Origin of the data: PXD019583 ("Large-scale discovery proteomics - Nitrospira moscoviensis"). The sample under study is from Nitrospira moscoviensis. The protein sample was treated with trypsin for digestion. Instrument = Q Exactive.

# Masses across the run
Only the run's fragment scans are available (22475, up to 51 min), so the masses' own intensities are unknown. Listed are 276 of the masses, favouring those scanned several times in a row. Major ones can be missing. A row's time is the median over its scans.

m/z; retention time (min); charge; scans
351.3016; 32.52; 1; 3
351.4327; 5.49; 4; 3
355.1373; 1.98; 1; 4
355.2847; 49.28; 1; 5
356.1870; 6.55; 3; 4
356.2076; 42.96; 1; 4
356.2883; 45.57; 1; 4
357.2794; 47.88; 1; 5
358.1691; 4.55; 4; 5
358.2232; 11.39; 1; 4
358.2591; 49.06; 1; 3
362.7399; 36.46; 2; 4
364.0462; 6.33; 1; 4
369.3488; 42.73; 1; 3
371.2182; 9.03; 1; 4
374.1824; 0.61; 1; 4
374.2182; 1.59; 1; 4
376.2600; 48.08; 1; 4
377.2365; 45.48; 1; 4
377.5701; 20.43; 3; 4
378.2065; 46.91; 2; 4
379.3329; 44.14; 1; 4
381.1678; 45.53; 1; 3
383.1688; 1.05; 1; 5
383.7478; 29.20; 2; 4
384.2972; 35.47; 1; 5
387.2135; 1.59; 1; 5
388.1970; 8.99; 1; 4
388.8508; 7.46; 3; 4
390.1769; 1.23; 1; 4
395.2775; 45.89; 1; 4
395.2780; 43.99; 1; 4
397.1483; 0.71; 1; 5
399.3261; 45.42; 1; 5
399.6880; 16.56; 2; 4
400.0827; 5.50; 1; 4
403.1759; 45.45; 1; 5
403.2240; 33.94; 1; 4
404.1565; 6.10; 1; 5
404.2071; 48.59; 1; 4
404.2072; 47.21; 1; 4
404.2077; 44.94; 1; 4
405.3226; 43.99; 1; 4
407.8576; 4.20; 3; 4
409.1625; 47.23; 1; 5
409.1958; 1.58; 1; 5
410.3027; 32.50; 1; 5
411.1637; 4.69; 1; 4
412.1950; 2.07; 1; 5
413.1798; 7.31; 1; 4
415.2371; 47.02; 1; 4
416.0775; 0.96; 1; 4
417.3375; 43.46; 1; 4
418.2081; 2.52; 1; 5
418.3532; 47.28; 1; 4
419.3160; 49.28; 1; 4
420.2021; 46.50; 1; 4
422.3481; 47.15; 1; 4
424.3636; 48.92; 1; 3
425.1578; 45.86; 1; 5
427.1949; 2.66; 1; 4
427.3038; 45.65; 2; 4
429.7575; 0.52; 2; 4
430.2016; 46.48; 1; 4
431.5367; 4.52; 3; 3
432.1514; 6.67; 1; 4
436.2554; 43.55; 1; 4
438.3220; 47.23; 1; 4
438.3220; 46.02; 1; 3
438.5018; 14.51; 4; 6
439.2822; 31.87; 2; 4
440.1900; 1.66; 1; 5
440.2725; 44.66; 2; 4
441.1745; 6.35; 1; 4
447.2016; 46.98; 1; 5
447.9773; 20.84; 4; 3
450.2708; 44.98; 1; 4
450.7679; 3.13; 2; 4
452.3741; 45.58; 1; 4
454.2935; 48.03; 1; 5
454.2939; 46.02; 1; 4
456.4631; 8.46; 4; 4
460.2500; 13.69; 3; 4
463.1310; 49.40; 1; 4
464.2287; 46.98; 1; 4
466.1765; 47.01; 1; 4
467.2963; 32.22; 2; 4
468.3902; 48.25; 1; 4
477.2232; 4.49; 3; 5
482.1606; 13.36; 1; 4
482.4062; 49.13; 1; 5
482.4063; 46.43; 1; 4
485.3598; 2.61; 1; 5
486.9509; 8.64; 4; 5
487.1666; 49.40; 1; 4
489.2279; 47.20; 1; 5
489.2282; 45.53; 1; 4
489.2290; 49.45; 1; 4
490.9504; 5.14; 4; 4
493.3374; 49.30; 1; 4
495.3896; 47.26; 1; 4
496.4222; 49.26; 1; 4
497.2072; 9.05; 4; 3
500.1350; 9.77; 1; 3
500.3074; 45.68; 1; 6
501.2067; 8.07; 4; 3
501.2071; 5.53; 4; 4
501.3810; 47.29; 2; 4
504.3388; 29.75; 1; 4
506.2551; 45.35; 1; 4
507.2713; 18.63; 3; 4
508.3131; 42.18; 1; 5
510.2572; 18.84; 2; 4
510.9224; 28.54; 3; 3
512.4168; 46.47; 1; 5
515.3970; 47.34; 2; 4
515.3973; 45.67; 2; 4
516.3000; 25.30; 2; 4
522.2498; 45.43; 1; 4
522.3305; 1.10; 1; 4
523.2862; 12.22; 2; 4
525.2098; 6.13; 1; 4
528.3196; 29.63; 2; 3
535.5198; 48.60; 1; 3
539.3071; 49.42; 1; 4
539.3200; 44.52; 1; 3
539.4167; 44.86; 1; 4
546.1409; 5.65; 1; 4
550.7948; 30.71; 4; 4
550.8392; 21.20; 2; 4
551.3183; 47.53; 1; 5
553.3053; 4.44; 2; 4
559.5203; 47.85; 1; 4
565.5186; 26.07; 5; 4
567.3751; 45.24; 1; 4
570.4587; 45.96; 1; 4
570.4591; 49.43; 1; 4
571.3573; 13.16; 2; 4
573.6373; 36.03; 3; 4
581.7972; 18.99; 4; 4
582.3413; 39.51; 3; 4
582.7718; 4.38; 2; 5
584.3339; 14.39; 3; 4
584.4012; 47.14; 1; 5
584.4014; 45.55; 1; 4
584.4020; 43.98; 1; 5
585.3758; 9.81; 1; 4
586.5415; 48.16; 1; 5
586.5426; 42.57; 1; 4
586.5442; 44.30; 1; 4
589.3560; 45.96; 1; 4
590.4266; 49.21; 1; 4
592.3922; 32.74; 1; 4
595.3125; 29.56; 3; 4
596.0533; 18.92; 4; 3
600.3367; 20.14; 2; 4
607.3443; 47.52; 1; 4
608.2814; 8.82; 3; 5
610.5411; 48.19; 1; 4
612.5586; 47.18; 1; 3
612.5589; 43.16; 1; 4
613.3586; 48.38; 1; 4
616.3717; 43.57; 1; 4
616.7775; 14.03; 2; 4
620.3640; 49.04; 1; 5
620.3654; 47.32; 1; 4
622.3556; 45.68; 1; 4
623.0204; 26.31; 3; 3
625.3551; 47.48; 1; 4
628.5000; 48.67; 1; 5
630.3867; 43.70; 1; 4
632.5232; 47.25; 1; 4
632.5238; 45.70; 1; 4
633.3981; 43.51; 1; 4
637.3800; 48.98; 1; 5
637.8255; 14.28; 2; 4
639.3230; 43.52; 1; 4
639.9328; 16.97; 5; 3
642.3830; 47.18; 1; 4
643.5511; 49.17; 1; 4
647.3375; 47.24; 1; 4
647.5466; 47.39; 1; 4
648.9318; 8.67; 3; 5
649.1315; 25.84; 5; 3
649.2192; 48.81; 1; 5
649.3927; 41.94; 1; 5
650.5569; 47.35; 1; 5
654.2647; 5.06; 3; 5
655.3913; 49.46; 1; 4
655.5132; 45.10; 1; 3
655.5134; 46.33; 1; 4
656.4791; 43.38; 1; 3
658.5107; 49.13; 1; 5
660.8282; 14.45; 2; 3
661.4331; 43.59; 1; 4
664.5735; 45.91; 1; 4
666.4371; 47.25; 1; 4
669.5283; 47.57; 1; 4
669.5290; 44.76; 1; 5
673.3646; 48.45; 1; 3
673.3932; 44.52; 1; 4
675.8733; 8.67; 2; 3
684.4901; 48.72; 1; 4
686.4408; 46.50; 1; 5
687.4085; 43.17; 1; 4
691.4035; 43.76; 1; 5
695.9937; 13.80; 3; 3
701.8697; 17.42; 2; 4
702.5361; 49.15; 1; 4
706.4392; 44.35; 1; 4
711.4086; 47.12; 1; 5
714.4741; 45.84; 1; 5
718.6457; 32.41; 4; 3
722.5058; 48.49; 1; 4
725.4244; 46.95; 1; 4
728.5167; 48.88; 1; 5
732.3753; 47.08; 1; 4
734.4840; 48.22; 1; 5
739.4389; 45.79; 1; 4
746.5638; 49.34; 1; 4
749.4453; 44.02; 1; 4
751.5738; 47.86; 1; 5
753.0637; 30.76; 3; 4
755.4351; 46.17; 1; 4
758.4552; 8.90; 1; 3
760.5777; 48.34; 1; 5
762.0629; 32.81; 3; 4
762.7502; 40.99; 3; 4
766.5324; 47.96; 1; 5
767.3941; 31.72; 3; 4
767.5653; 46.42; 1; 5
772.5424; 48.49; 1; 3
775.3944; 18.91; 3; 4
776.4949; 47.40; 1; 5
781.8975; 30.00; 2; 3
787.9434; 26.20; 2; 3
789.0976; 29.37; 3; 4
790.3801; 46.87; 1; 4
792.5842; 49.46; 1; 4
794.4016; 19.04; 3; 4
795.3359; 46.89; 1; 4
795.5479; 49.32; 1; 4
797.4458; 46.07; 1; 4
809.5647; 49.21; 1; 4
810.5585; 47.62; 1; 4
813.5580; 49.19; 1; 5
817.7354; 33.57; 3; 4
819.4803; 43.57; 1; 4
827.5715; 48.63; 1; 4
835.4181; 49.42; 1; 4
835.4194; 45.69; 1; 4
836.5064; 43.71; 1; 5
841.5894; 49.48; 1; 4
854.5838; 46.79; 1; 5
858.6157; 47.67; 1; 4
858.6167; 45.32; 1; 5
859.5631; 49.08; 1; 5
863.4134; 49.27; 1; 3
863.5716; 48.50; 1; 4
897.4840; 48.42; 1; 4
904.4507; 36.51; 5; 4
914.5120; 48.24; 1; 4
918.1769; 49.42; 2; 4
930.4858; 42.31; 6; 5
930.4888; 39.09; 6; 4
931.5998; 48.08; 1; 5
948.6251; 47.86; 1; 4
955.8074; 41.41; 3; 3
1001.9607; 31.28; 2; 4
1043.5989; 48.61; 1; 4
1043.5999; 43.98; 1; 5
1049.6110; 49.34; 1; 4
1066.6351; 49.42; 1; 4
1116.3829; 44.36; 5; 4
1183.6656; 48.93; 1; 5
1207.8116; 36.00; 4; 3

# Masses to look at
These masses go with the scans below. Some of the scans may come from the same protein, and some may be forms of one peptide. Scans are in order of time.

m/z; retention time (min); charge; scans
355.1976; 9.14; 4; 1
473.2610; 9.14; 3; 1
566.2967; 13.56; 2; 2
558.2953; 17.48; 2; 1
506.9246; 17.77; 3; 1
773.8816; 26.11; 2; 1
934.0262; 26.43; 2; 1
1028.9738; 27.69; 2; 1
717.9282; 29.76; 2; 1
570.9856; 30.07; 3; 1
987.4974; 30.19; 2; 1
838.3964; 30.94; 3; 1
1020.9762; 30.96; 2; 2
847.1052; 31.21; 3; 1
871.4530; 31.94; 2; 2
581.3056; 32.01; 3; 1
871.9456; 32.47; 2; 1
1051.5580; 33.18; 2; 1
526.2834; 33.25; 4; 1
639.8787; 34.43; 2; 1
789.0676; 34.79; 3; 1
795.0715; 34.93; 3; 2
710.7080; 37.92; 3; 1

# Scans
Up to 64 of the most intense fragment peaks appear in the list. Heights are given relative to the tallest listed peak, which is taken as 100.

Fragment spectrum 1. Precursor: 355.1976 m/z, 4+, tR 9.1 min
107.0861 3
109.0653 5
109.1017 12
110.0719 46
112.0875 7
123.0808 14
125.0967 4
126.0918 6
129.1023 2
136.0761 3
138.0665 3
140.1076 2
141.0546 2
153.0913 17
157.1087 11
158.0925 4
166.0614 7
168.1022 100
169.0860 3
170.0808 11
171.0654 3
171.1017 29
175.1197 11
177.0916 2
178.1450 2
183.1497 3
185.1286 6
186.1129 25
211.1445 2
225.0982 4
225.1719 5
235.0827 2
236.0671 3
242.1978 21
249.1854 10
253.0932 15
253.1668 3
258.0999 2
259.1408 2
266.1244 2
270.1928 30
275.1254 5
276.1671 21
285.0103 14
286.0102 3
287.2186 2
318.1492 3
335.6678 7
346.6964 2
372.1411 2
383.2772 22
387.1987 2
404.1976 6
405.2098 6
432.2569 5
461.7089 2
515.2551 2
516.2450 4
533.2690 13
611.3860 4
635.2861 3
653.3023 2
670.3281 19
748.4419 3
Hits:
  RLILDHHQETR, high, 99%
Source protein: Transporter (NITMOv2_1616, A0A0K2GAS0)
Fragment ions: immonium H at 110.0719; immonium R-NH3 at 112.0875; y1-H2O at 157.1087; y1-NH3 at 158.0925; y1 at 175.1197; a2 at 242.1978; b2-NH3 at 253.1668; y2-NH3 at 259.1408; b2 at 270.1928; y2 at 276.1671; y5²⁺ at 335.6678; b3 at 383.2772; y3-H2O at 387.1987; y6²⁺ at 404.1976; y3 at 405.2098; y7²⁺ at 461.7089; y4-H2O at 515.2551; y4-NH3 at 516.2450; y4 at 533.2690; b5 at 611.3860; y5-NH3 at 653.3023; y5 at 670.3281; b6 at 748.4419

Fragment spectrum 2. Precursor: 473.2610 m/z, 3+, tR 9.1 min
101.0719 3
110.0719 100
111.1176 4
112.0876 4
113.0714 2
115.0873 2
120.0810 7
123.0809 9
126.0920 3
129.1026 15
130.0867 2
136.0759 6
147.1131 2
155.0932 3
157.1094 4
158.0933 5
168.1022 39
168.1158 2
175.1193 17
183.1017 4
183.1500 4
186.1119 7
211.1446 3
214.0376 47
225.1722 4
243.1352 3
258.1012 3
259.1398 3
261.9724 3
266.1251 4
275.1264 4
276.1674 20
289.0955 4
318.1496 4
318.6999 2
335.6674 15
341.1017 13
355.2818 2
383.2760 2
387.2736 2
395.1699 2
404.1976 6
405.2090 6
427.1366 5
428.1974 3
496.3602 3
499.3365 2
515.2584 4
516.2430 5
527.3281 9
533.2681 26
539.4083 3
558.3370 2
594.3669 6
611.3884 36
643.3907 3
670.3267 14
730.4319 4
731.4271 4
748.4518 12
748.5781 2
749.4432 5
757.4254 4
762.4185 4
Same neutral mass as scan 1, in a different charge state and at about the same time. Recurring here: scan 1's b6, y1, y2, y3, y4, y5, y5²⁺ and y6²⁺.
Hits:
  RLILDHHQETR, high, 99%
Source protein: Transporter (NITMOv2_1616, A0A0K2GAS0)
Fragment ions: immonium Q at 101.0719; immonium H at 110.0719; immonium R-NH3 at 112.0876; y1-H2O at 157.1094; y1-NH3 at 158.0933; y1 at 175.1193; y2-NH3 at 259.1398; int(HQ) at 266.1251; int(HH) at 275.1264; y2 at 276.1674; y5²⁺ at 335.6674; a3 at 355.2818; b3 at 383.2760; int(HQE) at 395.1699; y6²⁺ at 404.1976; y3 at 405.2090; b4 at 496.3602; y4-H2O at 515.2584; y4-NH3 at 516.2430; y4 at 533.2681; b5-NH3 at 594.3669; b5 at 611.3884; y5 at 670.3267; b6-H2O at 730.4319; b6-NH3 at 731.4271; b6 at 748.4518

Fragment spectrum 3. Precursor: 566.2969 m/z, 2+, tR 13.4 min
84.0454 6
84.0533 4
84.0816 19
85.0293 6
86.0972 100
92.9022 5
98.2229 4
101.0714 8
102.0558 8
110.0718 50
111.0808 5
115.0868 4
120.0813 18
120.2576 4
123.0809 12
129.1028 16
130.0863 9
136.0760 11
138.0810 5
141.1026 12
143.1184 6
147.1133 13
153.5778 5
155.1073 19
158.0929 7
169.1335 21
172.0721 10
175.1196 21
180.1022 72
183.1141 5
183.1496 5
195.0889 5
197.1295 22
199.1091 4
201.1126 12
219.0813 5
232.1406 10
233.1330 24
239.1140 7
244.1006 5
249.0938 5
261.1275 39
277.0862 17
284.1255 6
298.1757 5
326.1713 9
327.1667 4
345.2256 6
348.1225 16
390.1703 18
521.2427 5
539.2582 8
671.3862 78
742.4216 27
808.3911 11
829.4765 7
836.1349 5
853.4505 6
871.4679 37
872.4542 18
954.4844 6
Hits:
  IM(+15.99)EAPTQLGR, high, 99%
Source protein: Transporter (NITMOv2_1616, A0A0K2GAS0)
Fragment ions: immonium E-H2O at 84.0454; immonium L/I at 86.0972; immonium Q at 101.0714; immonium E at 102.0558; y1-NH3 at 158.0929; y1 at 175.1196; b2-CH4SO at 197.1295; int(PT) at 199.1091; y2 at 232.1406; a2 at 233.1330; b2 at 261.1275; int(M(+15.99)E) at 277.0862; b3-CH4SO at 326.1713; int(PTQ) at 327.1667; y3 at 345.2256; int(M(+15.99)EA) at 348.1225; b3 at 390.1703; y6 at 671.3862; y7 at 742.4216; y8-H2O at 853.4505; y8 at 871.4679

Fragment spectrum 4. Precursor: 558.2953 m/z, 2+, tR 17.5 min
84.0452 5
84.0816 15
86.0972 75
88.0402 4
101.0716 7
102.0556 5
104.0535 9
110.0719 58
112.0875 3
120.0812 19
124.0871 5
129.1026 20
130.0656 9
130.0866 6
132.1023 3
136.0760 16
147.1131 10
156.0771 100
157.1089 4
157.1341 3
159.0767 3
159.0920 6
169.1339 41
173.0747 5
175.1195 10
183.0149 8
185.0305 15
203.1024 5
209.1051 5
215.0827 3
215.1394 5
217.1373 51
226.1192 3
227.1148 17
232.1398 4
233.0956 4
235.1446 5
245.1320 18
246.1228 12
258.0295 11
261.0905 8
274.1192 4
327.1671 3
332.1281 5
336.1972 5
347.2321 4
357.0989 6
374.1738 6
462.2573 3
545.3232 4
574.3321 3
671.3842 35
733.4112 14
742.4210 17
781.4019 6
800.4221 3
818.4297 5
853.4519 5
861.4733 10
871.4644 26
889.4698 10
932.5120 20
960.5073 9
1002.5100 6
Compared with scan 3, the neutral mass is about 16.00 Da lighter. The peaks in common include that scan's y1, y2, y6, y7 and y8. Shifted by that mass: scan 3's b2 to 245.1320, b3 to 374.1738.
Hits:
  IMEAPTQLGR, fairly high, 90%
Source protein: Transporter (NITMOv2_1616, A0A0K2GAS0)
Fragment ions: immonium E-H2O at 84.0452; immonium L/I at 86.0972; immonium Q at 101.0716; immonium E at 102.0556; immonium M at 104.0535; immonium R-NH3 at 112.0875; y1-H2O at 157.1089; y1 at 175.1195; a2 at 217.1373; y2 at 232.1398; b2 at 245.1320; int(PTQ) at 327.1671; int(MEA) at 332.1281; y6²⁺ at 336.1972; b3 at 374.1738; y5 at 574.3321; y6 at 671.3842; y7 at 742.4210; y8-H2O at 853.4519; y8 at 871.4644; y9 at 1002.5100

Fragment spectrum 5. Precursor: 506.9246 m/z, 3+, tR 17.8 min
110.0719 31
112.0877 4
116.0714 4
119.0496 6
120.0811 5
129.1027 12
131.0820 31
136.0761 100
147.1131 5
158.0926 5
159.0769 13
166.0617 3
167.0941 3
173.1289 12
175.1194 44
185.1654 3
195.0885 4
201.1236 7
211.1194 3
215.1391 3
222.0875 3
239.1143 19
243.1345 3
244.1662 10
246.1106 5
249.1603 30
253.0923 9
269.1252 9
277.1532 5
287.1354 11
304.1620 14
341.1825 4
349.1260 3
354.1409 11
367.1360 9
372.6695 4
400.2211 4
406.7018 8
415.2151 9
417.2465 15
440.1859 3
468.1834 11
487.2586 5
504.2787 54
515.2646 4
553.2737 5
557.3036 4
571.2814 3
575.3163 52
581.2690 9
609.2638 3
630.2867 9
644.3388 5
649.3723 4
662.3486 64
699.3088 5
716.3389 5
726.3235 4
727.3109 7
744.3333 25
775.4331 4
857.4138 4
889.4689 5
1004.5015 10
Hits:
  YLTHDNISASLER, high, 99%
Source protein: Transporter (NITMOv2_1616, A0A0K2GAS0)
Fragment ions: immonium H at 110.0719; immonium R-NH3 at 112.0877; int(SA-CO) at 131.0820; immonium Y at 136.0761; y1-NH3 at 158.0926; int(SA) at 159.0769; int(IS-CO) at 173.1289; y1 at 175.1194; int(IS) at 201.1236; int(TH-CO) at 211.1194; int(LT) at 215.1391; int(TH) at 239.1143; int(LE) at 243.1345; int(SAS) at 246.1106; a2 at 249.1603; int(HD) at 253.0923; b2 at 277.1532; y2-NH3 at 287.1354; y2 at 304.1620; int(THD) at 354.1409; int(HDN) at 367.1360; b6²⁺ at 372.6695; y3-NH3 at 400.2211; y3 at 417.2465; int(THDN) at 468.1834; y4 at 504.2787; b4 at 515.2646; y5-H2O at 557.3036; y10²⁺ at 571.2814; y5 at 575.3163; b5 at 630.2867; y6-H2O at 644.3388; y6 at 662.3486; a6 at 716.3389; b6-H2O at 726.3235; b6-NH3 at 727.3109; b6 at 744.3333; y7 at 775.4331; b7 at 857.4138; y8 at 889.4689; y9 at 1004.5015

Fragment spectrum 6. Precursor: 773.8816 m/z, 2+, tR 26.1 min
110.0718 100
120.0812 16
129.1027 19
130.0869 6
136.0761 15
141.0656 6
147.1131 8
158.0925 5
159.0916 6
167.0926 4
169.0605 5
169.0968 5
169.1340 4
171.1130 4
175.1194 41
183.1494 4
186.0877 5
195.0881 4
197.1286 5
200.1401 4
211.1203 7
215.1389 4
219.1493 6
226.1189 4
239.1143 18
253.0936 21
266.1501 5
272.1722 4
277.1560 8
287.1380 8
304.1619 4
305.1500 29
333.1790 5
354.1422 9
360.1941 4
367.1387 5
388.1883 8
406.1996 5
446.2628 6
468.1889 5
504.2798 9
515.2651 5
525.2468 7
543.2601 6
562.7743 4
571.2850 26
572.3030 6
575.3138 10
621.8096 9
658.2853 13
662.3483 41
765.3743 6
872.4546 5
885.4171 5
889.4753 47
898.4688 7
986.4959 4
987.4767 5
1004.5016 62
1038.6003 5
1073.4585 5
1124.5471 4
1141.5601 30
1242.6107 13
Against scan 5, the neutral mass is about 28.00 Da heavier. Shared peaks include that scan's y1, y2, y4, y5, y6, y8, y9 and y10²⁺. Shifted by that mass: that scan's b2 to 305.1500, b4 to 543.2601, b5 to 658.2853, b7 to 885.4171.
Hits:
  (+27.99)-YLTHDNISASLER, fairly high, 85%
Source protein: Transporter (NITMOv2_1616, A0A0K2GAS0)
Fragment ions: immonium H at 110.0718; immonium Y at 136.0761; y1-NH3 at 158.0925; y1 at 175.1194; int(LT-H2O) at 197.1286; int(TH-CO) at 211.1203; int(LT) at 215.1389; int(TH) at 239.1143; int(HD) at 253.0936; a2 at 277.1560; b2-H2O at 287.1380; y2 at 304.1619; b2 at 305.1500; int(THD) at 354.1422; int(HDN) at 367.1387; b3-H2O at 388.1883; b3 at 406.1996; y4 at 504.2798; a4 at 515.2651; b4-H2O at 525.2468; b4 at 543.2601; y10-NH3²⁺ at 562.7743; y10²⁺ at 571.2850; y5 at 575.3138; y11²⁺ at 621.8096; b5 at 658.2853; y6 at 662.3483; parent-NH3²⁺ at 765.3743; y8-NH3 at 872.4546; b7 at 885.4171; y8 at 889.4753; y9-H2O at 986.4959; y9-NH3 at 987.4767; y9 at 1004.5016; y10 at 1141.5601; y11 at 1242.6107

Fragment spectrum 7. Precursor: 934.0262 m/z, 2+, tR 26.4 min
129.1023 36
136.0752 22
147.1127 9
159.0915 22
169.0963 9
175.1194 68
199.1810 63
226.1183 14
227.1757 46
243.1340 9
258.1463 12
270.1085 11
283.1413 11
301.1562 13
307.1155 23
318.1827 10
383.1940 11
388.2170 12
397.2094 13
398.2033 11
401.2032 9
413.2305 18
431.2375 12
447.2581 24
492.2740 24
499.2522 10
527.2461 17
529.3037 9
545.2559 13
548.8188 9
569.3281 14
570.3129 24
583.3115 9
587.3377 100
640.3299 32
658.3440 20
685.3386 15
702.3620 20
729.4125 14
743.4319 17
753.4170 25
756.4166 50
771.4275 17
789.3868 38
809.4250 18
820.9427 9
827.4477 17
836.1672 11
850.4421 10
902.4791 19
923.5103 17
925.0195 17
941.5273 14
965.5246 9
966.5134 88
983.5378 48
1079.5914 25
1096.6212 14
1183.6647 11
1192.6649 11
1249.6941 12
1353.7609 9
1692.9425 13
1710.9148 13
Hits:
  LLEGTSGIIPAIDQAGRR, high, 99%
Source protein: Transporter (NITMOv2_1616, A0A0K2GAS0)
Fragment ions: int(PA) at 169.0963; y1 at 175.1194; a2 at 199.1810; b2 at 227.1757; int(LE) at 243.1340; int(SGI) at 258.1463; int(PAID) at 397.2094; int(LEGT) at 401.2032; y9²⁺ at 492.2740; y10²⁺ at 548.8188; y5-NH3 at 570.3129; b6-H2O at 583.3115; y5 at 587.3377; b7-H2O at 640.3299; b7 at 658.3440; y6-NH3 at 685.3386; y6 at 702.3620; a8 at 743.4319; b8-H2O at 753.4170; y15²⁺ at 756.4166; b8 at 771.4275; y16²⁺ at 820.9427; parent-H2O²⁺ at 925.0195; y9-H2O at 965.5246; y9-NH3 at 966.5134; y9 at 983.5378; y10-NH3 at 1079.5914; y10 at 1096.6212; y12-NH3 at 1249.6941; y13 at 1353.7609; b17 at 1692.9425

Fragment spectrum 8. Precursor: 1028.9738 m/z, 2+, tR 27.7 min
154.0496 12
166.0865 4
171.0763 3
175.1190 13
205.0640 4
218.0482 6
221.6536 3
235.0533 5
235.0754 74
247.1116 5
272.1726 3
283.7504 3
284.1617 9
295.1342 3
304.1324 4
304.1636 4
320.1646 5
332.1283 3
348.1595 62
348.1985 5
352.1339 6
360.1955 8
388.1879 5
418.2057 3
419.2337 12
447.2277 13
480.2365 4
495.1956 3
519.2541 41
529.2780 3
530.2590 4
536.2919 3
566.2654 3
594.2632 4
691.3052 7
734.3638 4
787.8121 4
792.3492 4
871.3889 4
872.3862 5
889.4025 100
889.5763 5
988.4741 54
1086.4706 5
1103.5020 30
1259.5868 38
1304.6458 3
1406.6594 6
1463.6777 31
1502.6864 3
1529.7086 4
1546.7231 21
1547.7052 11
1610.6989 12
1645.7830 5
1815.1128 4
Hits:
  SM(+15.99)LVM(+15.99)GFGVDVPTGDTNER, high, 99%
Source protein: Transporter (NITMOv2_1616, A0A0K2GAS0)
Fragment ions: b2-CH4SO at 171.0763; y1 at 175.1190; int(M(+15.99)G) at 205.0640; b2 at 235.0754; int(VM(+15.99)) at 247.1116; b3-CH4SO at 284.1617; int(VM(+15.99)G) at 304.1324; y2 at 304.1636; a3 at 320.1646; b3 at 348.1595; int(M(+15.99)GF) at 352.1339; int(M(+15.99)LV) at 360.1955; y3 at 418.2057; a4 at 419.2337; b4 at 447.2277; y4 at 519.2541; a5 at 566.2654; b5 at 594.2632; y6 at 691.3052; y7 at 792.3492; y8-H2O at 871.3889; y8 at 889.4025; y9 at 988.4741; y10-NH3 at 1086.4706; y10 at 1103.5020; y12 at 1259.5868; y13 at 1406.6594; y14 at 1463.6777; y15-CH4SO at 1546.7231; y16-CH4SO at 1645.7830

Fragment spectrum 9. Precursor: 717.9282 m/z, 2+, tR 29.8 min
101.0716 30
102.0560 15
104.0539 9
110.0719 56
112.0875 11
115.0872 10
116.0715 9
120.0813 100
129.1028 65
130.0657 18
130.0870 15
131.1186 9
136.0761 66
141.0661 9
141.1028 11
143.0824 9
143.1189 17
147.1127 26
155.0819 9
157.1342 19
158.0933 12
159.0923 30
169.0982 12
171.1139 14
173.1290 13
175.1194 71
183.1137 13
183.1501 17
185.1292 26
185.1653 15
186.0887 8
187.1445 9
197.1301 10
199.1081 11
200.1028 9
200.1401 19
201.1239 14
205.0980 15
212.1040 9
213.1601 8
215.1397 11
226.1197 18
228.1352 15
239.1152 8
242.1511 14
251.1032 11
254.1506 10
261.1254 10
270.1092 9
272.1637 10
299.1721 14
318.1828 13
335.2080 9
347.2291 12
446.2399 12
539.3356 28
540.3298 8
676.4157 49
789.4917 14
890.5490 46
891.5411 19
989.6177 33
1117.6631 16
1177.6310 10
Hits:
  FGIQVTLPYLKR, high, 99%
Source protein: Transporter (NITMOv2_1616, A0A0K2GAS0)
Fragment ions: immonium Q at 101.0716; immonium R-NH3 at 112.0875; immonium F at 120.0813; immonium Y at 136.0761; y1-NH3 at 158.0933; y1 at 175.1194; b2 at 205.0980; int(GIQ) at 299.1721; b3 at 318.1828; b4 at 446.2399; y5 at 676.4157; y7 at 890.5490; y8 at 989.6177

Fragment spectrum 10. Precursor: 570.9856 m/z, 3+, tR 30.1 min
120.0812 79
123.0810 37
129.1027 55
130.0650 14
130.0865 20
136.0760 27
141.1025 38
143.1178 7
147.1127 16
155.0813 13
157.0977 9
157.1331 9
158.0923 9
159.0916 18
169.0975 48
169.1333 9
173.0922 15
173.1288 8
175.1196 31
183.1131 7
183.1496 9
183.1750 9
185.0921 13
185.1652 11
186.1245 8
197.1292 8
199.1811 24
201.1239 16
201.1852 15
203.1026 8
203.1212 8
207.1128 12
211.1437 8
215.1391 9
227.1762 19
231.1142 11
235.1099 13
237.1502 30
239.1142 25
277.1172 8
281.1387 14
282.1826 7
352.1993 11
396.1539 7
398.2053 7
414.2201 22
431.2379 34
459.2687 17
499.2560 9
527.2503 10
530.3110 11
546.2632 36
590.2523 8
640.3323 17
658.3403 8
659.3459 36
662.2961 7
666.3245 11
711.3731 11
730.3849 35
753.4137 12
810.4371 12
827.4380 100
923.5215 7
Against scan 7, this peptide measures about 156.10 Da lighter. Shared peaks include that scan's b2, b7 and y1. Shifted by that mass, divided by the ion's charge: scan 7's y5 to 431.2379 (y4 here), y6 to 546.2632 (y5 here), y9 to 827.4380 (y8 here), y9²⁺ to 414.2201 (y8²⁺ here).
Hits:
  LLEGTSGIIPAIDQAGR, high, 99%
Source protein: Transporter (NITMOv2_1616, A0A0K2GAS0)
Fragment ions: y1-NH3 at 158.0923; y1 at 175.1196; a2 at 199.1811; b2 at 227.1762; int(IPA) at 282.1826; y8²⁺ at 414.2201; y4 at 431.2379; y5 at 546.2632; b7-H2O at 640.3323; b7 at 658.3403; y6 at 659.3459; y7 at 730.3849; b8-H2O at 753.4137; y8 at 827.4380

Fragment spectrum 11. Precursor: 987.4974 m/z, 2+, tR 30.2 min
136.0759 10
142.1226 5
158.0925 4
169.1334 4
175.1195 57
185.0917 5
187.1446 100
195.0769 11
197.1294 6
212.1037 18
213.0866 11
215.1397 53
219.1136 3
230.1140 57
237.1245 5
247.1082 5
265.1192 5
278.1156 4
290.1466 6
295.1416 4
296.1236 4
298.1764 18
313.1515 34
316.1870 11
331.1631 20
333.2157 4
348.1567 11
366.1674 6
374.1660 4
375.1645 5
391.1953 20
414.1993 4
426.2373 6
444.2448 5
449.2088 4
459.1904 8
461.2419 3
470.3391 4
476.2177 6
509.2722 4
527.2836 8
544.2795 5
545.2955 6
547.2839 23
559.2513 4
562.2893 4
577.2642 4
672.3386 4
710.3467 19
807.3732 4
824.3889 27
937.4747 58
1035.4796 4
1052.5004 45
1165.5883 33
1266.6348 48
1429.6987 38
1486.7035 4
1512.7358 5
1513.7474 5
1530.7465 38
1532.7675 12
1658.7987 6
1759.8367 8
Hits:
  TITQTYTLDLNYGVTDR, high, 99%
Source protein: Transporter (NITMOv2_1616, A0A0K2GAS0)
Fragment ions: immonium Y at 136.0759; y1-NH3 at 158.0925; y1 at 175.1195; a2 at 187.1446; b2-H2O at 197.1294; int(TQ-H2O) at 212.1037; b2 at 215.1397; int(TQ) at 230.1140; int(TY-CO) at 237.1245; int(TY-H2O) at 247.1082; int(TY) at 265.1192; int(NY) at 278.1156; y2 at 290.1466; b3-H2O at 298.1764; int(TQT-H2O) at 313.1515; b3 at 316.1870; int(TQT) at 331.1631; int(TYT-H2O) at 348.1567; int(TYT) at 366.1674; y3-NH3 at 374.1660; y3 at 391.1953; b4-H2O at 426.2373; b4 at 444.2448; b5-H2O at 527.2836; b5 at 545.2955; y5 at 547.2839; y6 at 710.3467; y7-NH3 at 807.3732; y7 at 824.3889; y8 at 937.4747; y9-NH3 at 1035.4796; y9 at 1052.5004; y10 at 1165.5883; y11 at 1266.6348; y12 at 1429.6987; y13-H2O at 1512.7358; y13-H2O 13C at 1513.7474; y13 at 1530.7465; y14 at 1658.7987; y15 at 1759.8367

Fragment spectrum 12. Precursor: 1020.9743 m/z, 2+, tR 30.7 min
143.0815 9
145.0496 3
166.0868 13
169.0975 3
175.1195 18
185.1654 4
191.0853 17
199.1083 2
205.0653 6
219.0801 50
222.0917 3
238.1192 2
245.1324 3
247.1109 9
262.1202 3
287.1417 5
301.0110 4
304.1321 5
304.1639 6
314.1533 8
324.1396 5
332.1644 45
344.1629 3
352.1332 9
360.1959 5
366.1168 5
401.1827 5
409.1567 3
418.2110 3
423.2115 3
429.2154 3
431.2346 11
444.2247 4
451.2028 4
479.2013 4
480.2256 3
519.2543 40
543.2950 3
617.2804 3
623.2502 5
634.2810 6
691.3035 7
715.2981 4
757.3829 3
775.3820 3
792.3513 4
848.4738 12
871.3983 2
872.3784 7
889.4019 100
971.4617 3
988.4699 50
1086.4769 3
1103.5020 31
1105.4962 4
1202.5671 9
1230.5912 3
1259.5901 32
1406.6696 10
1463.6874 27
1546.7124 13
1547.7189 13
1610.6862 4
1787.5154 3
Relative to scan 8, the neutral mass is about 16.00 Da lighter. Recurring here: that scan's y6, y7, y8, y9, y10, y12, y13 and y14. Shifted by that mass: that scan's b2 to 219.0801, b3 to 332.1644, b4 to 431.2346.
Hits:
  SMLVM(+15.99)GFGVDVPTGDTNER, high, 99%
Source protein: Transporter (NITMOv2_1616, A0A0K2GAS0)
Fragment ions: y1 at 175.1195; a2 at 191.0853; int(PT) at 199.1083; int(M(+15.99)G) at 205.0653; b2 at 219.0801; int(ML) at 245.1324; int(VM(+15.99)) at 247.1109; int(GFG) at 262.1202; int(VM(+15.99)G) at 304.1321; y2 at 304.1639; b3-H2O at 314.1533; b3 at 332.1644; int(M(+15.99)GF) at 352.1332; int(LVM(+15.99)) at 360.1959; y3-NH3 at 401.1827; int(M(+15.99)GFG) at 409.1567; y3 at 418.2110; b4 at 431.2346; int(VM(+15.99)GF) at 451.2028; y4 at 519.2543; b6-H2O at 617.2804; y5 at 634.2810; y6 at 691.3035; b8-CH4SO at 775.3820; y7 at 792.3513; y8-H2O at 871.3983; y8-NH3 at 872.3784; y8 at 889.4019; y9 at 988.4699; y10-NH3 at 1086.4769; y10 at 1103.5020; y11 at 1202.5671; y12 at 1259.5901; y13 at 1406.6696; y14 at 1463.6874; y15-CH4SO at 1546.7124; y15-CH4SO 13C at 1547.7189

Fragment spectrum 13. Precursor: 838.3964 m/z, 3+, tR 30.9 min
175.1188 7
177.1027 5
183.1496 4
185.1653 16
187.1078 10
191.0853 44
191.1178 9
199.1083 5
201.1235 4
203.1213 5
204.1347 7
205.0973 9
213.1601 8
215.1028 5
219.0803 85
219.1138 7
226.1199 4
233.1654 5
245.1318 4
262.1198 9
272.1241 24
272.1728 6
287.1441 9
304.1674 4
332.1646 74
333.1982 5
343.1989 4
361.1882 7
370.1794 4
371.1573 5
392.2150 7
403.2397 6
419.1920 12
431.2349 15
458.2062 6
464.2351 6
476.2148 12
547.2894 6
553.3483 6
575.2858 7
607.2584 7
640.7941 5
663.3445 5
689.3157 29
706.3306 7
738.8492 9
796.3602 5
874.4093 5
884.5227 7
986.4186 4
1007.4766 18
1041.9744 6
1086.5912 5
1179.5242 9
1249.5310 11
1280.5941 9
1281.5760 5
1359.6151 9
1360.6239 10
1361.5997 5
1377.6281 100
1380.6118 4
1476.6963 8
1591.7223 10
Compared with scan 12, the neutral mass is about 472.23 Da heavier. The peaks in common include that scan's b2, b3 and b4.
Hits:
  SMLVMGFGVDVPTGDTNERDSTGK, high, 99%
Source protein: Transporter (NITMOv2_1616, A0A0K2GAS0)
Fragment ions: int(GF-CO) at 177.1027; int(LV-CO) at 185.1653; y2-NH3 at 187.1078; a2 at 191.0853; int(PT) at 199.1083; y2 at 204.1347; int(GF) at 205.0973; int(LV) at 213.1601; int(VD) at 215.1028; b2 at 219.0803; int(ML) at 245.1318; int(GFG) at 262.1198; int(GVD) at 272.1241; a3 at 304.1674; b3 at 332.1646; int(GFGV) at 361.1882; int(PTGD) at 371.1573; y4 at 392.2150; a4 at 403.2397; int(FGVD) at 419.1920; b4 at 431.2349; y12²⁺ at 640.7941; y6 at 663.3445; y13²⁺ at 689.3157; y14²⁺ at 738.8492; y15²⁺ at 796.3602; y17²⁺ at 874.4093; y9 at 1007.4766; y20²⁺ at 1041.9744; y11 at 1179.5242; y13-H2O at 1359.6151; y13-H2O 13C at 1360.6239; y13 at 1377.6281; y14 at 1476.6963; y15 at 1591.7223

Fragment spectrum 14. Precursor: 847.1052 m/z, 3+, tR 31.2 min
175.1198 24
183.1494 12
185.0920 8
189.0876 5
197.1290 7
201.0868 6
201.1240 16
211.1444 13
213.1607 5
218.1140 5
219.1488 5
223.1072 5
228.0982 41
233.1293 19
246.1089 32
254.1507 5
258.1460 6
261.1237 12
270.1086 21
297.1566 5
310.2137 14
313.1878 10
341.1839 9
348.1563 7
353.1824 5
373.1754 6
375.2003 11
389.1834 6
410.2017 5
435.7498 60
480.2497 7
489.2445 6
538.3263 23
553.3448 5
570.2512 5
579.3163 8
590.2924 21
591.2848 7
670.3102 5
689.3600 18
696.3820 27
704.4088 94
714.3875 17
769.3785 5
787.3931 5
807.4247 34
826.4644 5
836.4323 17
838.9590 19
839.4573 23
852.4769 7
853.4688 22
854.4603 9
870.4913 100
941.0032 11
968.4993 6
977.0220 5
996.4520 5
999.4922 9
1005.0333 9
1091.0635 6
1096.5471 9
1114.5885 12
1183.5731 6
Hits:
  SASLGDGAGFPGDPIVLDPNITNRR, fairly high, 90%
Source protein: Transporter (NITMOv2_1616, A0A0K2GAS0)
Fragment ions: y1 at 175.1198; int(PI-CO) at 183.1494; int(SL) at 201.1240; int(PI) at 211.1444; int(IV) at 213.1607; a3 at 218.1140; b3-H2O at 228.0982; b3 at 246.1089; int(SLG) at 258.1460; int(PGD) at 270.1086; int(PIV) at 310.2137; b4-H2O at 341.1839; int(SLGD) at 373.1754; y7²⁺ at 435.7498; int(PGDPI) at 480.2497; int(PIVLD) at 538.3263; b7-H2O at 570.2512; int(PGDPIV) at 579.3163; int(PNITNR) at 696.3820; y12²⁺ at 704.4088; y15²⁺ at 838.9590; y15²⁺ 13C at 839.4573; y7-H2O at 852.4769; y7-NH3 at 853.4688; y7 at 870.4913; y17²⁺ at 941.0032; y8-NH3 at 968.4993; y19²⁺ at 1005.0333; y21²⁺ at 1091.0635

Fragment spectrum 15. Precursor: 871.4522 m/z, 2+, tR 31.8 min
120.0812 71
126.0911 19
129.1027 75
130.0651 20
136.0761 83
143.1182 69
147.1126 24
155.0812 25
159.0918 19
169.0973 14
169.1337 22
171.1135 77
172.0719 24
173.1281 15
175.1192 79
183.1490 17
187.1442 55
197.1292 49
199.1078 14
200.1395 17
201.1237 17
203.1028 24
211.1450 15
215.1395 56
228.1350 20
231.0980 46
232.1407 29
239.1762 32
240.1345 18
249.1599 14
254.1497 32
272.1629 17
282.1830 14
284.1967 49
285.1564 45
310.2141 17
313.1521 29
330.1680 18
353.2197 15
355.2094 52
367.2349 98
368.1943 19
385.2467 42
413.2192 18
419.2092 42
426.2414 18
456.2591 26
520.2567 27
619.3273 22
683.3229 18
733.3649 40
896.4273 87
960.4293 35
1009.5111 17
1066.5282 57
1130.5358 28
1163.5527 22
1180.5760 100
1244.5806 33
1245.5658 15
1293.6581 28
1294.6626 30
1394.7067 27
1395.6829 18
Hits:
  GLLTINGIYNYTPM(+15.99)R, high, 99%
Source protein: Transporter (NITMOv2_1616, A0A0K2GAS0)
Fragment ions: immonium Y at 136.0761; a2 at 143.1182; b2 at 171.1135; y1 at 175.1192; b3 at 284.1967; int(ING) at 285.1564; y3-CH4SO at 355.2094; b4-H2O at 367.2349; b4 at 385.2467; y3 at 419.2092; y4-CH4SO at 456.2591; y4 at 520.2567; y5-CH4SO at 619.3273; y5 at 683.3229; y6-CH4SO at 733.3649; y7-CH4SO at 896.4273; y7 at 960.4293; y8-CH4SO at 1009.5111; y9 at 1130.5358; y10-CH4SO at 1180.5760; y10 at 1244.5806; y11-CH4SO at 1293.6581; y11-CH4SO 13C at 1294.6626; y12-CH4SO at 1394.7067

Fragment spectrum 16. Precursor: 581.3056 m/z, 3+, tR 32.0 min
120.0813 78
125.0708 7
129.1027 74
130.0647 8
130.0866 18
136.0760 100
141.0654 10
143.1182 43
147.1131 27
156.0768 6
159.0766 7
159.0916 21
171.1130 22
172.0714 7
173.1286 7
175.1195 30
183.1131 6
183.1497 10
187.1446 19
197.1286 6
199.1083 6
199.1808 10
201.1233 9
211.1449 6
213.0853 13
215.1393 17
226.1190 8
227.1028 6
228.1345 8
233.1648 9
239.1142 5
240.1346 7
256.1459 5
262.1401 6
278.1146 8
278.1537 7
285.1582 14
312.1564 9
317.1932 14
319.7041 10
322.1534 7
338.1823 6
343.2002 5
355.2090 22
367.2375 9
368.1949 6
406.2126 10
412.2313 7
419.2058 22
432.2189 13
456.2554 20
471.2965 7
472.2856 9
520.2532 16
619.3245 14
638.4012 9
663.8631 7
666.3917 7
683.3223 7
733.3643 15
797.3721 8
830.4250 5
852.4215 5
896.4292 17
Same neutral mass as scan 15, at another charge and at about the same time. Recurring here: scan 15's b2, y1, y3, y4 and y5.
Hits:
  GLLTINGIYNYTPM(+15.99)R, high, 99%
Source protein: Transporter (NITMOv2_1616, A0A0K2GAS0)
Fragment ions: immonium Y at 136.0760; a2 at 143.1182; b2 at 171.1130; y1 at 175.1195; int(ING) at 285.1582; y2 at 322.1534; y3-CH4SO at 355.2090; b4-H2O at 367.2375; y3 at 419.2058; y4-CH4SO at 456.2554; y4 at 520.2532; y5-CH4SO at 619.3245; y5 at 683.3223; y6-CH4SO at 733.3643; y6 at 797.3721; y7-CH4SO at 896.4292

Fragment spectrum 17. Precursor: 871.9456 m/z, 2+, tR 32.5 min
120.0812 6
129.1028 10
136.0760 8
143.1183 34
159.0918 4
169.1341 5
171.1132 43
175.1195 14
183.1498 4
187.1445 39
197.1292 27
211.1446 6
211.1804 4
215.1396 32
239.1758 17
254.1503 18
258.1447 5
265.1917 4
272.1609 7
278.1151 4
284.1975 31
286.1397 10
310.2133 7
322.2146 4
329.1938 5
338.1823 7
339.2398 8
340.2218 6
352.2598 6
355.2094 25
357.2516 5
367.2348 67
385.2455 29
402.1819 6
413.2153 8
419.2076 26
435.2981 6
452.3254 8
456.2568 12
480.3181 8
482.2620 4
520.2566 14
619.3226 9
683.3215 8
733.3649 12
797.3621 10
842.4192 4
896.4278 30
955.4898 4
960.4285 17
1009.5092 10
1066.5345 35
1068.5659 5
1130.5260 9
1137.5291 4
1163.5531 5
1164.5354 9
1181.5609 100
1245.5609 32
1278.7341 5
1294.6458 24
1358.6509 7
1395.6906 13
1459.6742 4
Compared with scan 16, the neutral mass is about 0.98 Da heavier. Recurring here: scan 16's b2, y1, y3, y4, y5 and y6.
Hits:
  GLLTIN(+0.98)GIYNYTPM(+15.99)R, high, 99%
Source protein: Transporter (NITMOv2_1616, A0A0K2GAS0)
Fragment ions: immonium Y at 136.0760; a2 at 143.1183; b2 at 171.1132; y1 at 175.1195; b3 at 284.1975; int(IN(+0.98)G) at 286.1397; y3-CH4SO at 355.2094; a4 at 357.2516; b4-H2O at 367.2348; b4 at 385.2455; y3-NH3 at 402.1819; y3 at 419.2076; y4-CH4SO at 456.2568; b5-H2O at 480.3181; y4 at 520.2566; y5-CH4SO at 619.3226; y5 at 683.3215; y6-CH4SO at 733.3649; y6 at 797.3621; y7-CH4SO at 896.4278; y7 at 960.4285; y8-CH4SO at 1009.5092; y9-CH4SO at 1066.5345; y9 at 1130.5260; y10-CH4SO at 1181.5609; y10 at 1245.5609; y11-CH4SO at 1294.6458; y11 at 1358.6509; y12-CH4SO at 1395.6906

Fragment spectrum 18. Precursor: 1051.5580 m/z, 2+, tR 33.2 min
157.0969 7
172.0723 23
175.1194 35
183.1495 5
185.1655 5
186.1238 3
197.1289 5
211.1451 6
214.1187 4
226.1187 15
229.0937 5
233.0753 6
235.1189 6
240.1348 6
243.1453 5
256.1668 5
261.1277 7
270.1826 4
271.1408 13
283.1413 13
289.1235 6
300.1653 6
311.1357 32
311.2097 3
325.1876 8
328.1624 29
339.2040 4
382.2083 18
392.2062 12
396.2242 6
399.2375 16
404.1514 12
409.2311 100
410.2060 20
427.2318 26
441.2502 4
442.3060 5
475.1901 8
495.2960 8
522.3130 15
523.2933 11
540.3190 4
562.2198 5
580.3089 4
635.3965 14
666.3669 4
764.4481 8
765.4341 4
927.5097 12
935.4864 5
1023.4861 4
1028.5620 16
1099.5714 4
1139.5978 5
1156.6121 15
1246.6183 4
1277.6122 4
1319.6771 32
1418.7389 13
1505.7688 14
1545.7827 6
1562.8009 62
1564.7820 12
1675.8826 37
Hits:
  GNVGVIGSVYQTYELIPHR, high, 98%
Source protein: Transporter (NITMOv2_1616, A0A0K2GAS0)
Fragment ions: int(VG) at 157.0969; b2 at 172.0723; y1 at 175.1194; int(IP-CO) at 183.1495; int(NV-CO) at 186.1238; int(IP) at 211.1451; int(NV) at 214.1187; int(PH) at 235.1189; a3 at 243.1453; int(VGV) at 256.1668; int(GVI) at 270.1826; b3 at 271.1408; a4 at 300.1653; b4-NH3 at 311.1357; b4 at 328.1624; y3-NH3 at 392.2062; a5 at 399.2375; y3 at 409.2311; b5-NH3 at 410.2060; b5 at 427.2318; y4 at 522.3130; b6-NH3 at 523.2933; b6 at 540.3190; b7-NH3 at 580.3089; y5 at 635.3965; y6 at 764.4481; b9-H2O at 765.4341; y7 at 927.5097; y8 at 1028.5620; y9-NH3 at 1139.5978; y9 at 1156.6121; y10 at 1319.6771; y11 at 1418.7389; y12 at 1505.7688; y13-NH3 at 1545.7827; y13 at 1562.8009; y14 at 1675.8826

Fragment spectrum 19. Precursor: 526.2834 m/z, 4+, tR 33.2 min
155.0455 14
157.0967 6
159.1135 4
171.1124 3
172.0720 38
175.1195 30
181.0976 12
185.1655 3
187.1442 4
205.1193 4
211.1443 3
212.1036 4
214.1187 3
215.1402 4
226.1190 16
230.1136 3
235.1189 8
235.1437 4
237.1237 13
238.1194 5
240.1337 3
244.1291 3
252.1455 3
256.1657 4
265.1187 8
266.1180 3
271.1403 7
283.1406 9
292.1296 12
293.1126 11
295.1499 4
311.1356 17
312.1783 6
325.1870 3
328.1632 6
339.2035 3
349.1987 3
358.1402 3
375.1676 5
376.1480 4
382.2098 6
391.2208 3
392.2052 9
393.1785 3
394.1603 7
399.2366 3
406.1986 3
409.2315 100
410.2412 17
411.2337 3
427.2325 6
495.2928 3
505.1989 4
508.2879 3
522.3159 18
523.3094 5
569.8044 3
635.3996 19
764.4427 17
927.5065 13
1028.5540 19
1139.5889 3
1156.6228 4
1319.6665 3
Same neutral mass as scan 18, in a different charge state and at about the same time. Shared peaks include scan 18's y3, y4, y5, y6, y7, y8, y9 and y10.
Hits:
  GNVGVIGSVYQTYELIPHR, high, 99%
Source protein: Transporter (NITMOv2_1616, A0A0K2GAS0)
Fragment ions: b2-NH3 at 155.0455; int(VG) at 157.0967; int(IG) at 171.1124; b2 at 172.0720; y1 at 175.1195; y3²⁺ at 205.1193; int(IP) at 211.1443; int(QT-H2O) at 212.1036; int(NV) at 214.1187; int(GSV-H2O) at 226.1190; int(QT) at 230.1136; int(PH) at 235.1189; int(TY-CO) at 237.1237; int(GSV) at 244.1291; int(VGV) at 256.1657; int(TY) at 265.1187; b3 at 271.1403; int(YQ) at 292.1296; int(YE) at 293.1126; y2-NH3 at 295.1499; b4-NH3 at 311.1356; y2 at 312.1783; b4 at 328.1632; int(YQT-H2O) at 375.1676; int(TYE-H2O) at 376.1480; y3-H2O at 391.2208; y3-NH3 at 392.2052; int(YQT) at 393.1785; int(TYE) at 394.1603; a5 at 399.2366; int(YEL) at 406.1986; y3 at 409.2315; b5 at 427.2325; y4 at 522.3159; y9-H2O²⁺ at 569.8044; y5 at 635.3996; y6 at 764.4427; y7 at 927.5065; y8 at 1028.5540; y9-NH3 at 1139.5889; y9 at 1156.6228; y10 at 1319.6665

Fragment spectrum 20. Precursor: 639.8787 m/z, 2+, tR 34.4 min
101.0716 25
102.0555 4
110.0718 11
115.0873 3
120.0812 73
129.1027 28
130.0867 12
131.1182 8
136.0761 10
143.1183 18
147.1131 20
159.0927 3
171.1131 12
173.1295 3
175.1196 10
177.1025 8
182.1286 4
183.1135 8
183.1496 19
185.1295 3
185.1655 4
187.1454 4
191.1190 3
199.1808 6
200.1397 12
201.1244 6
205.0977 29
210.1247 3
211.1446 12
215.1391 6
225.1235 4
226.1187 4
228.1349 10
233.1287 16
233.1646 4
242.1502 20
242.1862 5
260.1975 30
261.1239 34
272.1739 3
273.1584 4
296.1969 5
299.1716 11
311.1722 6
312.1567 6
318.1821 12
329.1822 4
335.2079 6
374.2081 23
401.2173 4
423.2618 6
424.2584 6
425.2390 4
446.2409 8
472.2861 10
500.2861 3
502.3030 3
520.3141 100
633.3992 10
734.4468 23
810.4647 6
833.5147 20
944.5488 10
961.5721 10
Compared with scan 9, the neutral mass is about 156.10 Da lighter. Recurring here: scan 9's b2, b3 and b4. Moved by the same mass: that scan's y5 to 520.3141 (y4 here), y7 to 734.4468 (y6 here), y8 to 833.5147 (y7 here).
Hits:
  FGIQVTLPYLK, high, 99%
Source protein: Transporter (NITMOv2_1616, A0A0K2GAS0)
Fragment ions: immonium Q at 101.0716; immonium F at 120.0812; y1-H2O at 129.1027; y1-NH3 at 130.0867; immonium Y at 136.0761; int(GI-CO) at 143.1183; y1 at 147.1131; int(GI) at 171.1131; int(VT-CO) at 173.1295; a2 at 177.1025; int(VT-H2O) at 183.1135; int(LP-CO) at 183.1496; int(TL-CO) at 187.1454; int(QV-CO) at 200.1397; int(VT) at 201.1244; b2 at 205.0977; int(LP) at 211.1446; int(TL) at 215.1391; int(QV) at 228.1349; int(PY-CO) at 233.1287; int(IQ) at 242.1502; y2-H2O at 242.1862; y2 at 260.1975; int(PY) at 261.1239; int(GIQ) at 299.1716; int(QVT-H2O) at 311.1722; b3 at 318.1821; int(QVT) at 329.1822; int(LPY) at 374.2081; y3 at 423.2618; b4 at 446.2409; y8-H2O²⁺ at 472.2861; y4-H2O at 502.3030; y4 at 520.3141; y5 at 633.3992; y6 at 734.4468; y7 at 833.5147; y8-NH3 at 944.5488; y8 at 961.5721

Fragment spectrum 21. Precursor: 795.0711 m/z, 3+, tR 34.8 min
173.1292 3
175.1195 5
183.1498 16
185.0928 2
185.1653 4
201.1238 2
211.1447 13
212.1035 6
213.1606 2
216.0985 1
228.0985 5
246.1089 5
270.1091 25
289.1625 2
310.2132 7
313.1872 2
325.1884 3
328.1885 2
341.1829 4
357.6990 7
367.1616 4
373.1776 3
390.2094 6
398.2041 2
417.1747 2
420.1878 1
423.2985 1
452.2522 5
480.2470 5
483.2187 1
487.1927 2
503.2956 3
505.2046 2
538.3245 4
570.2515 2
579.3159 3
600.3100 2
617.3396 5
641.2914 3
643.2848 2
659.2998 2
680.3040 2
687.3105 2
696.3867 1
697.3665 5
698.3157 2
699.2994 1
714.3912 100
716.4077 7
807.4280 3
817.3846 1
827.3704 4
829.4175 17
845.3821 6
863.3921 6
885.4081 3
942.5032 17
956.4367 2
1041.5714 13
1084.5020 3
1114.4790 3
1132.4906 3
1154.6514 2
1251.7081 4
Relative to scan 14, the neutral mass is about 156.10 Da lighter. Recurring here: scan 14's b3 and y1. Moved by the same mass, divided by the ion's charge: that scan's y7 to 714.3912 (y6 here), y7²⁺ to 357.6990 (y6²⁺ here).
Hits:
  SASLGDGAGFPGDPIVLDPNITNR, high, 99%
Source protein: Transporter (NITMOv2_1616, A0A0K2GAS0)
Fragment ions: int(SL-CO) at 173.1292; y1 at 175.1195; int(PI-CO) at 183.1498; int(IV-CO) at 185.1653; int(SL) at 201.1238; int(PI) at 211.1447; int(PN) at 212.1035; int(IV) at 213.1606; int(TN) at 216.0985; b3-H2O at 228.0985; b3 at 246.1089; int(PGD) at 270.1091; y2 at 289.1625; int(PIV) at 310.2132; int(PNI) at 325.1884; int(VLD) at 328.1885; b4-H2O at 341.1829; y6²⁺ at 357.6990; int(PGDP) at 367.1616; y3 at 390.2094; b5-H2O at 398.2041; int(FPGD) at 417.1747; int(PIVL) at 423.2985; int(PGDPI) at 480.2470; y4 at 503.2956; int(PIVLD) at 538.3245; b7-H2O at 570.2515; int(PGDPIV) at 579.3159; y5-NH3 at 600.3100; y5 at 617.3396; b8-H2O at 641.2914; b8 at 659.2998; y6-H2O at 696.3867; y6-NH3 at 697.3665; b9-H2O at 698.3157; y6 at 714.3912; y7 at 829.4175; b10-H2O at 845.3821; b10 at 863.3921; y8 at 942.5032; y9 at 1041.5714; b13-H2O at 1114.4790; b13 at 1132.4906; y10 at 1154.6514; y11 at 1251.7081

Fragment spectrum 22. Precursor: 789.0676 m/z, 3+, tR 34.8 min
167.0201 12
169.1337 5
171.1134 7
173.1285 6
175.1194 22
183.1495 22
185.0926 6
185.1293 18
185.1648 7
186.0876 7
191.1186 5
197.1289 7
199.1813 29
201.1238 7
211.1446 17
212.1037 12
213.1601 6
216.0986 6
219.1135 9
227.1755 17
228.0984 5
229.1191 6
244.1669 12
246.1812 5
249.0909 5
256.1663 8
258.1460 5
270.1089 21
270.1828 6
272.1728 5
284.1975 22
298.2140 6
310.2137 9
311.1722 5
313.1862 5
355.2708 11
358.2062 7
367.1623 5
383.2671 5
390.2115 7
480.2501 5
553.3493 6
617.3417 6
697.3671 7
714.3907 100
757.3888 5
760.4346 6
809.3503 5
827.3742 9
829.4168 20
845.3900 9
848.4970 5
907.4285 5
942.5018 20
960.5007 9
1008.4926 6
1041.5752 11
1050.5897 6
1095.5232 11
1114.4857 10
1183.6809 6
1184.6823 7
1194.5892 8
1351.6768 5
Hits:
  SASLGD(-18.01)GAGFPGDPIVLDPNITNR, very low, 30%
Source protein: Transporter (NITMOv2_1616, A0A0K2GAS0), if the peptide is right
Fragment ions: y1 at 175.1194; int(GAG) at 186.0876; b3-H2O at 228.0984; int(SLG) at 258.1460; int(PGD) at 270.1089; int(PIV) at 310.2137; int(PGDP) at 367.1623; y3 at 390.2115; int(PGDPI) at 480.2501; y5 at 617.3417; y6-NH3 at 697.3671; y6 at 714.3907; b10-H2O at 827.3742; y7 at 829.4168; b10 at 845.3900; y8 at 942.5018; y9 at 1041.5752; b13 at 1114.4857

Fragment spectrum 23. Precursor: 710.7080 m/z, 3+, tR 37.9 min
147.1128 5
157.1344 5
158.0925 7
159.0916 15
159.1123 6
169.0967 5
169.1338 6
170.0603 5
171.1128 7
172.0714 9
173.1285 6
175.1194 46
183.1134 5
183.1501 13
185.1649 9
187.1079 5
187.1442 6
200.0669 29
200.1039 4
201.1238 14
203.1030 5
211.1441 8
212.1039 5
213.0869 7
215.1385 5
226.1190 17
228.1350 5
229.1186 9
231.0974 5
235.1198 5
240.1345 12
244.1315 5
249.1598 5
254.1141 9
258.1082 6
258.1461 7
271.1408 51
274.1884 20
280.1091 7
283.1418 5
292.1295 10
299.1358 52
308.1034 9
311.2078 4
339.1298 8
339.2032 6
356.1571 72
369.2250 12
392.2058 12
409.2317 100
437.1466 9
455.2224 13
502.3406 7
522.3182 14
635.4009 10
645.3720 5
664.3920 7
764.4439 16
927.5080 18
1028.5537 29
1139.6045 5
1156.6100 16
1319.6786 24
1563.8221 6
Compared with scan 19, the neutral mass is about 28.00 Da heavier. Recurring here: scan 19's y3, y4, y5, y6, y7, y8, y9 and y10. Shifted by that mass: scan 19's b2 to 200.0669, b3 to 299.1358, b4 to 356.1571, b5 to 455.2224.
Hits:
  (+27.99)-GNVGVIGSVYQTYELIPHR, fairly high, 90%
Source protein: Transporter (NITMOv2_1616, A0A0K2GAS0)
Fragment ions: y1-NH3 at 158.0925; int(SV-CO) at 159.1123; int(SV-H2O) at 169.0967; int(IG) at 171.1128; a2 at 172.0714; y1 at 175.1194; int(IP-CO) at 183.1501; int(SV) at 187.1079; b2 at 200.0669; int(IP) at 211.1441; int(GSV-H2O) at 226.1190; int(PH) at 235.1198; int(IGS-H2O) at 240.1345; int(GSV) at 244.1315; int(IGS) at 258.1461; a3 at 271.1408; int(YQ) at 292.1295; b3 at 299.1358; b4-NH3 at 339.1298; b4 at 356.1571; y3-NH3 at 392.2058; y3 at 409.2317; b5 at 455.2224; y4 at 522.3182; y5 at 635.4009; y6 at 764.4439; y7 at 927.5080; y8 at 1028.5537; y9 at 1156.6100; y10 at 1319.6786

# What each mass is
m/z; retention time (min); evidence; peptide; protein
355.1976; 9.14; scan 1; RLILDHHQETR; Transporter (A0A0K2GAS0)
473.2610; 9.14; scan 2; RLILDHHQETR; Transporter (A0A0K2GAS0)
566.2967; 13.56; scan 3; IM(+15.99)EAPTQLGR; Transporter (A0A0K2GAS0)
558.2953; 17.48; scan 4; IMEAPTQLGR; Transporter (A0A0K2GAS0)
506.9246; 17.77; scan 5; YLTHDNISASLER; Transporter (A0A0K2GAS0)
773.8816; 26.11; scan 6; (+27.99)-YLTHDNISASLER; Transporter (A0A0K2GAS0)
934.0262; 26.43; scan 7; LLEGTSGIIPAIDQAGRR; Transporter (A0A0K2GAS0)
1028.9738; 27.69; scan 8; SM(+15.99)LVM(+15.99)GFGVDVPTGDTNER; Transporter (A0A0K2GAS0)
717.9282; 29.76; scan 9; FGIQVTLPYLKR; Transporter (A0A0K2GAS0)
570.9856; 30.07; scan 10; LLEGTSGIIPAIDQAGR; Transporter (A0A0K2GAS0)
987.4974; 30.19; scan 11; TITQTYTLDLNYGVTDR; Transporter (A0A0K2GAS0)
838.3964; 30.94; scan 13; SMLVMGFGVDVPTGDTNERDSTGK; Transporter (A0A0K2GAS0)
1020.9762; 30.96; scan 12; SMLVM(+15.99)GFGVDVPTGDTNER; Transporter (A0A0K2GAS0)
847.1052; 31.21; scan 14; SASLGDGAGFPGDPIVLDPNITNRR; Transporter (A0A0K2GAS0)
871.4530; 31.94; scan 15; GLLTINGIYNYTPM(+15.99)R; Transporter (A0A0K2GAS0)
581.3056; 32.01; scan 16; GLLTINGIYNYTPM(+15.99)R; Transporter (A0A0K2GAS0)
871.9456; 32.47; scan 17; GLLTIN(+0.98)GIYNYTPM(+15.99)R; Transporter (A0A0K2GAS0)
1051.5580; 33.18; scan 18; GNVGVIGSVYQTYELIPHR; Transporter (A0A0K2GAS0)
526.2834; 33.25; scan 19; GNVGVIGSVYQTYELIPHR; Transporter (A0A0K2GAS0)
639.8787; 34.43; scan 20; FGIQVTLPYLK; Transporter (A0A0K2GAS0)
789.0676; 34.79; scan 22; SASLGD(-18.01)GAGFPGDPIVLDPNITNR (only a guess); Transporter (A0A0K2GAS0), if the peptide is right
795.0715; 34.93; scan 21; SASLGDGAGFPGDPIVLDPNITNR; Transporter (A0A0K2GAS0)
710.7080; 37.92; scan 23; (+27.99)-GNVGVIGSVYQTYELIPHR; Transporter (A0A0K2GAS0)

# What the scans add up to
- Scans 1, 2, 3, 4, 5, 6, 7, 8, 9, 10, 11, 12, 13, 14, 15, 16, 17, 18, 19, 20, 21 and 23: 14 peptides of Transporter (NITMOv2_1616, A0A0K2GAS0). These scans cover residues 48-119, 163-215 and 264-301 of its 361 residues. Scan 22 may belong here too.